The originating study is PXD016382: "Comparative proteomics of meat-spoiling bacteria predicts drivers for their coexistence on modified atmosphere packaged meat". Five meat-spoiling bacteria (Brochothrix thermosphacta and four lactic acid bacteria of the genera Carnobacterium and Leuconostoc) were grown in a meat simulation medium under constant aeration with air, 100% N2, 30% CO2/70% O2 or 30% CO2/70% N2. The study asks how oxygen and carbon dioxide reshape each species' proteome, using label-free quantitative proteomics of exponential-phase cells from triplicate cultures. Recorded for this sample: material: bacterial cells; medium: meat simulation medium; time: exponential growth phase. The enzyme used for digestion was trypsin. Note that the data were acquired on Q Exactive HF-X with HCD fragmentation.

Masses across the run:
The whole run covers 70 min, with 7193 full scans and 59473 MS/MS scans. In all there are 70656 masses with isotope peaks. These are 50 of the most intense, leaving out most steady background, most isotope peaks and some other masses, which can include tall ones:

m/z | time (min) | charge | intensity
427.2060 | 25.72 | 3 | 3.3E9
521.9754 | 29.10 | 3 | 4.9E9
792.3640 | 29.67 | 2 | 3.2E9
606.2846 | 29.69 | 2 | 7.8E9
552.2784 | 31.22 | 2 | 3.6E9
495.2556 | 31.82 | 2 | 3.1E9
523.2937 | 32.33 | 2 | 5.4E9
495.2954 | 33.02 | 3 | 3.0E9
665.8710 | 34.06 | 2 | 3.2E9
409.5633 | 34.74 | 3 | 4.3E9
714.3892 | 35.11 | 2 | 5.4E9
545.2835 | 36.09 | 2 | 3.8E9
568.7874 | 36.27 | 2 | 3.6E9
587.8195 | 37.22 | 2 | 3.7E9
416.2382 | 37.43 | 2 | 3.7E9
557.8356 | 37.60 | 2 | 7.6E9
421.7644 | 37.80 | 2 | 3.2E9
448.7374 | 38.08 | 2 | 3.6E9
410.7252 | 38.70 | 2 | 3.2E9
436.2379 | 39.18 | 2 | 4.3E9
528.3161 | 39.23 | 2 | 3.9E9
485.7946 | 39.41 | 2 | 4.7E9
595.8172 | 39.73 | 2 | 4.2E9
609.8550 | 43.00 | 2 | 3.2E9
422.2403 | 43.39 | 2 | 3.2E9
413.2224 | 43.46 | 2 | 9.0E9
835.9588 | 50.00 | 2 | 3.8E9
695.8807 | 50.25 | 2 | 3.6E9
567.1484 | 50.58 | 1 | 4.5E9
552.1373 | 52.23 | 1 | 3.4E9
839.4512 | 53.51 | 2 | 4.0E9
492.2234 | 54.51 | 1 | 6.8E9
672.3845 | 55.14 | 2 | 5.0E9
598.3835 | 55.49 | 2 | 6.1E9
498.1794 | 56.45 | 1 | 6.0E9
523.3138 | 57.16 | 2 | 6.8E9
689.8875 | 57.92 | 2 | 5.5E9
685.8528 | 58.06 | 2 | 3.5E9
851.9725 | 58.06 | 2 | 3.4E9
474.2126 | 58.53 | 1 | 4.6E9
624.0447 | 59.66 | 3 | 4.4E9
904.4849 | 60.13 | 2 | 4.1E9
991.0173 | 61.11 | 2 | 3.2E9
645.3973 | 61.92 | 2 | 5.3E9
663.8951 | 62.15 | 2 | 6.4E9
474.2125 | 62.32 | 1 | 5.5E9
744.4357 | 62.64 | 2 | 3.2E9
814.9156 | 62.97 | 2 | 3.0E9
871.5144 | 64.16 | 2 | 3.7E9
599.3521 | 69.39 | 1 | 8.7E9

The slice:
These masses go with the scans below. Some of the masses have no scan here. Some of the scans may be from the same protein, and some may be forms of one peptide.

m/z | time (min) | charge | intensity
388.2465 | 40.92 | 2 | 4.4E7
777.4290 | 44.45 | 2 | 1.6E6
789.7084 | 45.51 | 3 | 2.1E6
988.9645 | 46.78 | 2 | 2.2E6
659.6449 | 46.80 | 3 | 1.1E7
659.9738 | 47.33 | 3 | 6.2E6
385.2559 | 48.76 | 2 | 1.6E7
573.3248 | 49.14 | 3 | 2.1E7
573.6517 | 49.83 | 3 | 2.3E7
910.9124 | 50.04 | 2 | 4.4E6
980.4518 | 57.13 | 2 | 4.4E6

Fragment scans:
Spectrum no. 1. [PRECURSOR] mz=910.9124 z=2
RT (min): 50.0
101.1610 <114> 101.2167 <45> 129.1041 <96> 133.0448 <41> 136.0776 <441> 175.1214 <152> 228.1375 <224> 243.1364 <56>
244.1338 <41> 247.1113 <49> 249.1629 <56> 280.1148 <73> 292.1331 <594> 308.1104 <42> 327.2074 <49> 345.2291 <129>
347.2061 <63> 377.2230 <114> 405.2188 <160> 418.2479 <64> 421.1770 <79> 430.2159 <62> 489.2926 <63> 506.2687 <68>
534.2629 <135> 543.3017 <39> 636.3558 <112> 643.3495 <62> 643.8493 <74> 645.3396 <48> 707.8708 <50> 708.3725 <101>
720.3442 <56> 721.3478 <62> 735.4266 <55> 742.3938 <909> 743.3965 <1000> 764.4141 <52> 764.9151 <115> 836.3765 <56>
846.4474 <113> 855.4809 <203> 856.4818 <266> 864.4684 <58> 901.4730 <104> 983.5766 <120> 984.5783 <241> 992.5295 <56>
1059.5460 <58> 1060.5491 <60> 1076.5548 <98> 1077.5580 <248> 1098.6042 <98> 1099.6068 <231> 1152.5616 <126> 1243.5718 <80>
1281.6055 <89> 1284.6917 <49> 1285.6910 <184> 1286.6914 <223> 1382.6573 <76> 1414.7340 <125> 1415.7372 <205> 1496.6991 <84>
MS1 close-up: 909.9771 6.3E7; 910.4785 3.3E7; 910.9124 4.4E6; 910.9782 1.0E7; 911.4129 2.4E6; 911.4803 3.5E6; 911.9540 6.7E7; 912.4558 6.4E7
Fragment ions: {"1243.5718": "y12", "308.1104": "b2 +C[+57.0215]F", "244.1338": "y3-NH3", "133.0448": "a1", "280.1148": "a2", "136.0776": "imm(Y)"}
Top hit: C[+57.0215]FNGVAQDVYDYAGGGK [60%]
Protein: asparaginase (CKN69_04070, A0A2R7ZUR7), if the peptide is right

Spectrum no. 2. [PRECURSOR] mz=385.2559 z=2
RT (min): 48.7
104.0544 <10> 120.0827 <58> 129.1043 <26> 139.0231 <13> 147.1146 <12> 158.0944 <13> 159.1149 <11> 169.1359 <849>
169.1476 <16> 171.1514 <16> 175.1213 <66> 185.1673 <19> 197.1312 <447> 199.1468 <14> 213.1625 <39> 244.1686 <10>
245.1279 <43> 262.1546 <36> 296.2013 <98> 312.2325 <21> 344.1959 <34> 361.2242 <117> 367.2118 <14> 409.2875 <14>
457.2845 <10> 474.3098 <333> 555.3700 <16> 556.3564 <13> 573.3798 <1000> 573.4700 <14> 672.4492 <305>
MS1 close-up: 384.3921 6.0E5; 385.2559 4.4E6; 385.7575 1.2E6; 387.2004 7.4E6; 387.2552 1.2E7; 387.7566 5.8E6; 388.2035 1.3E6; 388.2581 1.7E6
Fragment ions: {"175.1213": "y1 +R", "262.1546": "y2 +S", "361.2242": "y3 +V", "474.3098": "y4 +L", "573.3798": "y5 +V", "672.4492": "y6 +V", "197.1312": "b2 +PV", "296.2013": "b3 +V", "409.2875": "b4 +L", "158.0944": "y1-NH3", "245.1279": "y2-NH3", "344.1959": "y3-NH3", "457.2845": "y4-NH3", "555.3700": "y5-H2O", "556.3564": "y5-NH3", "169.1359": "a2", "171.1514": "int. VV-CO", "185.1673": "int. VL-CO", "199.1468": "int. VV", "213.1625": "int. VL", "312.2325": "int. VVL"}
Top hit: PVVLVSR [98%]
Protein: asparaginase (CKN69_04070, A0A2R7ZUR7)

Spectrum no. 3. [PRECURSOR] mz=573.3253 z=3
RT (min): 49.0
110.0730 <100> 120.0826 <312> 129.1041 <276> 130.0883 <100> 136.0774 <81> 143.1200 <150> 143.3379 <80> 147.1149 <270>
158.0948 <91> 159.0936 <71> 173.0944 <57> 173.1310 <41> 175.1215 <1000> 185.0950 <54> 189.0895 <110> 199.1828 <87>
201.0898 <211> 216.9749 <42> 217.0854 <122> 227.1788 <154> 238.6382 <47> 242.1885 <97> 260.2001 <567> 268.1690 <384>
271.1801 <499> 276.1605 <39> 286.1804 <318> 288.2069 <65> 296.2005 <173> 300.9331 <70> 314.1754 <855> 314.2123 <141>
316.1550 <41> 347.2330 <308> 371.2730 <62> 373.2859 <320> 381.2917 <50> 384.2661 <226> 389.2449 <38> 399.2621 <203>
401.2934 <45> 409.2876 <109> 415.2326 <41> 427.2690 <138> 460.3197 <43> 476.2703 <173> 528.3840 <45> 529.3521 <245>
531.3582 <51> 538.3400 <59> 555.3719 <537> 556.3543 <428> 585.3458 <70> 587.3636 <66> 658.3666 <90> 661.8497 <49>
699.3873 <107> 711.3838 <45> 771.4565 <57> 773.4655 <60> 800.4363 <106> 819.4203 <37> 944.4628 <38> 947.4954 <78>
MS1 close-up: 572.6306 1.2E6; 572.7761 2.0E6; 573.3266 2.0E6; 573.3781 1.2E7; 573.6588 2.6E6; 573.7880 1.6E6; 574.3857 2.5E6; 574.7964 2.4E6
Fragment ions: {"147.1149": "y1 +K", "415.2326": "y4 +NGP", "585.3458": "y6 +GL", "699.3873": "y7 +N", "800.4363": "y8 +T", "947.4954": "y9 +F", "242.1885": "b2 +LK", "658.3666": "b6", "771.4565": "b7 +I", "129.1041": "y1-H2O", "130.0883": "y1-NH3", "120.0826": "imm(F)"}
Top hit: LKEMGVIFTNGLNGPK [90%]
Protein: asparaginase (CKN69_04070, A0A2R7ZUR7)

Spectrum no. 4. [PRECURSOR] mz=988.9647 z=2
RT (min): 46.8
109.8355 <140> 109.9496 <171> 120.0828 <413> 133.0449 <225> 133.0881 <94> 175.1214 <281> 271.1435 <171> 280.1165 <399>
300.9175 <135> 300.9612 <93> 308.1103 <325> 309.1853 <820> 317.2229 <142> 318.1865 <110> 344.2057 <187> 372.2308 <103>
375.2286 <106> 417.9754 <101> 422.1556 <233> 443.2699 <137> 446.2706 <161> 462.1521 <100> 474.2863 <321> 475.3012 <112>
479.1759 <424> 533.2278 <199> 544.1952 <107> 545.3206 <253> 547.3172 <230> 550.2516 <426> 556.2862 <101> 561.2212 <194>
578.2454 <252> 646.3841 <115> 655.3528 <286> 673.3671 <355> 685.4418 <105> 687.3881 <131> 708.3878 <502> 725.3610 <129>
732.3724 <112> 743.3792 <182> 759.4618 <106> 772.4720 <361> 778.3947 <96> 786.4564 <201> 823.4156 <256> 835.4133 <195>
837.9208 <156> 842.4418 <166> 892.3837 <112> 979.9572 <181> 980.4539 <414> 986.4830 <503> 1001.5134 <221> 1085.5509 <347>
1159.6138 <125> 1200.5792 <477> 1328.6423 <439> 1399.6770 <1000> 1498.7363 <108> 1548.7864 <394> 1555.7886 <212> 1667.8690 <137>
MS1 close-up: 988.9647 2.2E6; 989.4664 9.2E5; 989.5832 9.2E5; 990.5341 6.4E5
Fragment ions: {"175.1214": "y1 +R", "474.2863": "y5", "545.3206": "y6 +A", "708.3878": "y7 +Y", "823.4156": "y8 +D", "986.4830": "y9 +Y", "1085.5509": "y10 +V", "1200.5792": "y11 +D", "1328.6423": "y12 +Q", "1399.6770": "y13 +A", "1498.7363": "y14 +V", "778.3947": "y15++ +G", "835.4133": "y16++ +N", "308.1103": "b2 +C[+57.0215]F", "422.1556": "b3 +N", "479.1759": "b4 +G", "578.2454": "b5 +V", "462.1521": "b4-NH3", "561.2212": "b5-NH3", "133.0449": "a1", "280.1165": "a2", "550.2516": "a5", "979.9572": "precursor-H2O++", "980.4539": "precursor-NH3++", "271.1435": "int. NGV", "120.0828": "imm(F)"}
Top hit: C[+57.0215]FNGVAQDVYDYAGGGKR [99%]
Protein: asparaginase (CKN69_04070, A0A2R7ZUR7)

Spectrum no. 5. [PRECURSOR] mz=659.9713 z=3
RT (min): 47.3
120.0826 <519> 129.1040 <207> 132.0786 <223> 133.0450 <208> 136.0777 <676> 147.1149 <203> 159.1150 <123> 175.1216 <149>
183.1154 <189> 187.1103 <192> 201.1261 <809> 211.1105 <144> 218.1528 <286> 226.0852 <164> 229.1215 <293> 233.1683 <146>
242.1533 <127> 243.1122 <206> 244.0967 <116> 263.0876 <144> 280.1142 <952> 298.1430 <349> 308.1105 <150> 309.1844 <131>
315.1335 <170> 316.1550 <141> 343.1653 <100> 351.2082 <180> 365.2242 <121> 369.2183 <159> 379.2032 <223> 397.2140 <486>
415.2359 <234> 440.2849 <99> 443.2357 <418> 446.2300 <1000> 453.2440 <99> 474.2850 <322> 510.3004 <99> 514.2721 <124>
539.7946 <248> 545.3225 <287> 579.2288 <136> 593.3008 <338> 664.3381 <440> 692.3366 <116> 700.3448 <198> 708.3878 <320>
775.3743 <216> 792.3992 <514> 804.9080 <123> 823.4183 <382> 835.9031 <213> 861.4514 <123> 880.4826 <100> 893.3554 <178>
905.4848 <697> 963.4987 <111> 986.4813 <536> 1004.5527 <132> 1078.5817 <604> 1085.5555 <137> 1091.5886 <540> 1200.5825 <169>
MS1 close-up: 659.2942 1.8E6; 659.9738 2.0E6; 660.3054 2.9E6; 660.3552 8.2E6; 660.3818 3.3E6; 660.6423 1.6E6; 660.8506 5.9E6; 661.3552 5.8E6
Relative to scan 4, the neutral mass is about 0.98 Da heavier. Shared peaks include that scan's y1, y5, y6, y7, y8, y9, y10 and y11. Shifted by that mass, divided by the ion's charge: scan 4's b5 to 579.2288, y16++ to 835.9031.
Fragment ions: {"175.1216": "y1 +R", "474.2850": "y5", "545.3225": "y6 +A", "708.3878": "y7 +Y", "823.4183": "y8 +D", "986.4813": "y9 +Y", "1085.5555": "y10 +V", "1200.5825": "y11 +D", "700.3448": "y13++ +AQ", "835.9031": "y16++ +N[+0.9840]GV", "308.1105": "b2 +C[+57.0215]F", "579.2288": "b5 +N[+0.9840]GV", "893.3554": "b8 +AQD", "133.0450": "a1", "280.1142": "a2", "243.1122": "int. AGGG", "315.1335": "int. AQD", "343.1653": "int. QDV", "120.0826": "imm(F)", "136.0777": "imm(Y)"}
Top hit: C[+57.0215]FN[+0.9840]GVAQDVYDYAGGGKR [95%]
Protein: asparaginase (CKN69_04070, A0A2R7ZUR7)

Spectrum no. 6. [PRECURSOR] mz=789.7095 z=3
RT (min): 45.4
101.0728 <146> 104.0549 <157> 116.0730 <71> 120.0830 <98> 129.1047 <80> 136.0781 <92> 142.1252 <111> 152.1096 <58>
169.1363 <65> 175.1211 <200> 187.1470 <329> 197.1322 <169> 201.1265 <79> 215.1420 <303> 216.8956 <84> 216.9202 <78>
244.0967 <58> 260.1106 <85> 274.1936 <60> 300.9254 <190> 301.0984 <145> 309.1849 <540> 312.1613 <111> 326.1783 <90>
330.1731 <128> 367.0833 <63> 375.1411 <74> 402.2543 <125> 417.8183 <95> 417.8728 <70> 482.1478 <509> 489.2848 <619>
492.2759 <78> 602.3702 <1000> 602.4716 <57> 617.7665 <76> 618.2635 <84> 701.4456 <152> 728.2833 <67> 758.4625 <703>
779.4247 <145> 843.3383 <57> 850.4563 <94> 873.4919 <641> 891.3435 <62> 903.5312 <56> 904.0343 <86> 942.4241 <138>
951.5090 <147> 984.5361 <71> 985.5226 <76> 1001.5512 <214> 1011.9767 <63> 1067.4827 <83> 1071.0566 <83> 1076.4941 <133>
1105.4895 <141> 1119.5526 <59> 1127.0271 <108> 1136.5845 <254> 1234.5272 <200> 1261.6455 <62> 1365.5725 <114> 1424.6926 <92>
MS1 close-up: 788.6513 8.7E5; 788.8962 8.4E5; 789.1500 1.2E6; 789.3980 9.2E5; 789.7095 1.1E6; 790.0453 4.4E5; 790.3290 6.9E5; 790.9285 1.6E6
Fragment ions: none
Top hit: no peptide assigned

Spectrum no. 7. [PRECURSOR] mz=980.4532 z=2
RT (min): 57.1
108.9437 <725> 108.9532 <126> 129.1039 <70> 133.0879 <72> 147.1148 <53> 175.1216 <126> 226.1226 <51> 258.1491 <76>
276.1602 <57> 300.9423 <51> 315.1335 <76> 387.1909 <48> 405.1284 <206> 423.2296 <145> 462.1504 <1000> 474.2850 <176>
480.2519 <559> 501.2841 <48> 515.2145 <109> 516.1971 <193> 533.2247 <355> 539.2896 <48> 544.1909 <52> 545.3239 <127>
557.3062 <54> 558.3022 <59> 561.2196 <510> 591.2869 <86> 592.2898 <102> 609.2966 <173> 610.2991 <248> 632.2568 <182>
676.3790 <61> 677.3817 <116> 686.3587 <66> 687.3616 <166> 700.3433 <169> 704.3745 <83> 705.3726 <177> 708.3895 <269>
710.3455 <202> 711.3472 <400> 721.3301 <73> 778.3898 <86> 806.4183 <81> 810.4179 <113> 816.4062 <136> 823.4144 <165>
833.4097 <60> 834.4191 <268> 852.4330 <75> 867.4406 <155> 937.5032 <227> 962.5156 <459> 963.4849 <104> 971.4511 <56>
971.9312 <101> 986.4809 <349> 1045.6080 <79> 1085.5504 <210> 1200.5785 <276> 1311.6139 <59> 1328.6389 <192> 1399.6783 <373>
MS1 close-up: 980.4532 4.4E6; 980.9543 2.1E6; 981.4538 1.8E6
Relative to scan 4, this peptide measures about 17.02 Da lighter. Shared peaks include scan 4's y7, y8, y9, y10, y11, y12, y13 and y15++. Moved by the same mass: that scan's b3 to 405.1284, b4 to 462.1504, b5 to 561.2196.
Fragment ions: {"175.1216": "y1 +R", "474.2850": "y5", "545.3239": "y6 +A", "708.3895": "y7 +Y", "823.4144": "y8 +D", "986.4809": "y9 +Y", "1085.5504": "y10 +V", "1200.5785": "y11 +D", "1328.6389": "y12 +Q", "1399.6783": "y13 +A", "700.3433": "y13++", "778.3898": "y15++ +GV", "405.1284": "b3 +C[+39.9949]FN", "462.1504": "b4 +G", "561.2196": "b5 +V", "632.2568": "b6 +A", "1311.6139": "y12-NH3", "544.1909": "b5-NH3", "533.2247": "a5", "971.4511": "precursor-H2O++", "971.9312": "precursor-NH3++", "315.1335": "int. AQD"}
Top hit: C[+39.9949]FNGVAQDVYDYAGGGKR [70%]
Protein: asparaginase (CKN69_04070, A0A2R7ZUR7), if the peptide is right

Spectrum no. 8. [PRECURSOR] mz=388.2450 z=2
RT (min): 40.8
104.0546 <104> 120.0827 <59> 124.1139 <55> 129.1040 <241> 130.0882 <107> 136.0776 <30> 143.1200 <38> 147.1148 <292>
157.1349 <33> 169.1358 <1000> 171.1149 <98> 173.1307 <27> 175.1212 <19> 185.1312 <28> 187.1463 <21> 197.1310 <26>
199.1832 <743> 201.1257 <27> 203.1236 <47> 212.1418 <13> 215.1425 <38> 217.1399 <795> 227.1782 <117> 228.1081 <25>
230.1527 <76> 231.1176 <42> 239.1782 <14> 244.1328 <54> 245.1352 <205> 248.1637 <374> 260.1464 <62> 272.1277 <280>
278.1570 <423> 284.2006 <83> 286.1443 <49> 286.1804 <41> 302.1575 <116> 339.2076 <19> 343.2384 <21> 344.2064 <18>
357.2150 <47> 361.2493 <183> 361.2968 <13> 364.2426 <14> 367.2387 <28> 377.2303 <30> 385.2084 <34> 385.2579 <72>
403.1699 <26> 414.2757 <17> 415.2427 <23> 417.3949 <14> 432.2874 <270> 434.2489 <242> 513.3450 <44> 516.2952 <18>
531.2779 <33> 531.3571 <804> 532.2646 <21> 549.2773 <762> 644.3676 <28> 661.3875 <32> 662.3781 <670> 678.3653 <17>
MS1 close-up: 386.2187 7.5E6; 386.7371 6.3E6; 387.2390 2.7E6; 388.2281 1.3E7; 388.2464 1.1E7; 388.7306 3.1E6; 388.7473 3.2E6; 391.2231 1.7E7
Fragment ions: {"147.1148": "y1 +K", "248.1637": "y2 +T", "361.2493": "y3 +L", "432.2874": "y4 +A", "531.3571": "y5 +V", "245.1352": "b2 +LM", "344.2064": "b3 +V", "415.2427": "b4 +A", "129.1040": "y1-H2O", "130.0882": "y1-NH3", "230.1527": "y2-H2O", "343.2384": "y3-H2O", "414.2757": "y4-H2O", "513.3450": "y5-H2O", "217.1399": "a2", "143.1200": "int. VA-CO", "157.1349": "int. AL-CO", "171.1149": "int. VA", "185.1312": "int. AL", "187.1463": "int. LT-CO", "197.1310": "int. LT-H2O", "203.1236": "int. MV-CO", "215.1425": "int. LT", "231.1176": "int. MV", "284.2006": "int. VAL", "286.1804": "int. ALT", "302.1575": "int. MVA", "104.0546": "imm(M)"}
Top hit: LMVALTK [99%]
Protein: asparaginase (CKN69_04070, A0A2R7ZUR7)

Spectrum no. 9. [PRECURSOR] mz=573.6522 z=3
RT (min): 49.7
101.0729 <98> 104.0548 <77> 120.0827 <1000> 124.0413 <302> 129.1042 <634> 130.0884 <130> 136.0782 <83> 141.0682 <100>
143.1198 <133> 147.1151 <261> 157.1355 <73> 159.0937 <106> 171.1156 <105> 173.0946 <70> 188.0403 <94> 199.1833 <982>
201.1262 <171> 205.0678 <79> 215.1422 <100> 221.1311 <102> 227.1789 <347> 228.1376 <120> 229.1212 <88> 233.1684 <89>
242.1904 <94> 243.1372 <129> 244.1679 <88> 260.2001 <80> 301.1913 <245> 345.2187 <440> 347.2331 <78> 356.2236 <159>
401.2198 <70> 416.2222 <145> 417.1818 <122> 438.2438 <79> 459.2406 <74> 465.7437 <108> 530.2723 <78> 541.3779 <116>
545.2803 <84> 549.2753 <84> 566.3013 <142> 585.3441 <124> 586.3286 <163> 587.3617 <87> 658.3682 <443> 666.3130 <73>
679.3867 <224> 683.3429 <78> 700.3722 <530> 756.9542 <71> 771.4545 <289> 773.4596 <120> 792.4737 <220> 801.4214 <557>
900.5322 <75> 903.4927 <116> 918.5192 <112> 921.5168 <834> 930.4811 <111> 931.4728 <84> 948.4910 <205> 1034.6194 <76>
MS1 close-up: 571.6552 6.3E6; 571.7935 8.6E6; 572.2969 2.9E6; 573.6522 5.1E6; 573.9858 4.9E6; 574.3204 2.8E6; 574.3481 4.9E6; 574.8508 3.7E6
Compared with scan 3, the neutral mass is about 0.98 Da heavier. Recurring here: scan 3's b2, b6, b7 and y1. Moved by the same mass: that scan's y4 to 416.2222, y6 to 586.3286, y7 to 700.3722, y8 to 801.4214, y9 to 948.4910.
Fragment ions: {"147.1151": "y1 +K", "244.1679": "y2 +P", "301.1913": "y3 +G", "416.2222": "y4 +N[+0.9840]", "586.3286": "y6 +GL", "700.3722": "y7 +N", "801.4214": "y8 +T", "948.4910": "y9 +F", "242.1904": "b2 +LK", "658.3682": "b6", "771.4545": "b7 +I", "918.5192": "b8 +F", "129.1042": "y1-H2O", "130.0884": "y1-NH3", "683.3429": "y7-NH3", "930.4811": "y9-H2O", "931.4728": "y9-NH3", "465.7437": "y9-H2O++", "104.0548": "imm(M)", "120.0827": "imm(F)"}
Top hit: LKEMGVIFTNGLN[+0.9840]GPK [98%]
Protein: asparaginase (CKN69_04070, A0A2R7ZUR7)

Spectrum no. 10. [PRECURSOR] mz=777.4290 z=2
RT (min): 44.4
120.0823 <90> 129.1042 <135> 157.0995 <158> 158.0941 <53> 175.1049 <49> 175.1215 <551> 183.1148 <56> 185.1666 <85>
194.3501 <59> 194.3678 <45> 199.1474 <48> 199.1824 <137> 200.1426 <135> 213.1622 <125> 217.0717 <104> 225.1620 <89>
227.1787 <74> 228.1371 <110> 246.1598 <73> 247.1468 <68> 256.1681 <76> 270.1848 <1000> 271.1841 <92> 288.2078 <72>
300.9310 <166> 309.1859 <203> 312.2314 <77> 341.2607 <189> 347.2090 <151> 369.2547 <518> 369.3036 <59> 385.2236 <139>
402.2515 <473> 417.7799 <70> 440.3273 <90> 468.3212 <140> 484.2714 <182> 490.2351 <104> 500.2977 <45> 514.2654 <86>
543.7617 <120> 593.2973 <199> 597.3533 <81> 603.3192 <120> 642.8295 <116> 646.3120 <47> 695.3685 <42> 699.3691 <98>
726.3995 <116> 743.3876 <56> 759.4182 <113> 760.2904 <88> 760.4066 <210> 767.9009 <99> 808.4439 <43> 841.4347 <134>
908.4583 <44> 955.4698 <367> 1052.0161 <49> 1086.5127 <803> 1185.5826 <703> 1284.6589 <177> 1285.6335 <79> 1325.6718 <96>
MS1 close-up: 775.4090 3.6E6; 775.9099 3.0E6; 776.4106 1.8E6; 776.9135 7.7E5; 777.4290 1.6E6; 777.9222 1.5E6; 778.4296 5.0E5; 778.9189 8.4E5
Fragment ions: {"175.1215": "y1 +R", "246.1598": "y2 +A", "347.2090": "y3 +T", "484.2714": "y4 +H", "597.3533": "y5 +I", "726.3995": "y6 +E", "841.4347": "y7 +D", "955.4698": "y8 +N", "1086.5127": "y9 +M", "543.7617": "y9++", "1185.5826": "y10 +V", "593.2973": "y10++", "1284.6589": "y11 +V", "642.8295": "y11++", "699.3691": "y12++ +L", "157.0995": "b2 +GV", "270.1848": "b3 +L", "369.2547": "b4 +V", "468.3212": "b5 +V", "158.0941": "y1-NH3", "129.1042": "a2", "341.2607": "a4", "440.3273": "a5", "185.1666": "int. VL-CO", "199.1474": "int. VV", "213.1622": "int. VL", "312.2314": "int. VLV"}
Top hit: GVLVVMNDEIHTAR [90%]
Protein: asparaginase (CKN69_04070, A0A2R7ZUR7)

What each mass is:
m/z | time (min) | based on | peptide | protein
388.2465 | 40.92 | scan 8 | LMVALTK | asparaginase (A0A2R7ZUR7)
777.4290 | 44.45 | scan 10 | GVLVVMNDEIHTAR | asparaginase (A0A2R7ZUR7)
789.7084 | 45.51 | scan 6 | no label | -
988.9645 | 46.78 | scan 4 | C[+57.0215]FNGVAQDVYDYAGGGKR | asparaginase (A0A2R7ZUR7)
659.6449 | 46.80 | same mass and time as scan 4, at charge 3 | C[+57.0215]FNGVAQDVYDYAGGGKR | asparaginase (A0A2R7ZUR7)
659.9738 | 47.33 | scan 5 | C[+57.0215]FN[+0.9840]GVAQDVYDYAGGGKR | asparaginase (A0A2R7ZUR7)
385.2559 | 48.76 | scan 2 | PVVLVSR | asparaginase (A0A2R7ZUR7)
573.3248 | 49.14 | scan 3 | LKEMGVIFTNGLNGPK | asparaginase (A0A2R7ZUR7)
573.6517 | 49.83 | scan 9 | LKEMGVIFTNGLN[+0.9840]GPK | asparaginase (A0A2R7ZUR7)
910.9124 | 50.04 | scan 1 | C[+57.0215]FNGVAQDVYDYAGGGK (uncertain) | asparaginase (A0A2R7ZUR7), if the peptide is right
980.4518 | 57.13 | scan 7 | C[+39.9949]FNGVAQDVYDYAGGGKR (uncertain) | asparaginase (A0A2R7ZUR7), if the peptide is right

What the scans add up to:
- Scans 2, 3, 4, 5, 8, 9 and 10: 5 peptides of asparaginase (CKN69_04070, A0A2R7ZUR7). These scans cover residues 144-157, 259-299 and 304-310 of its 321 residues. Scans 1 and 7 may belong here too.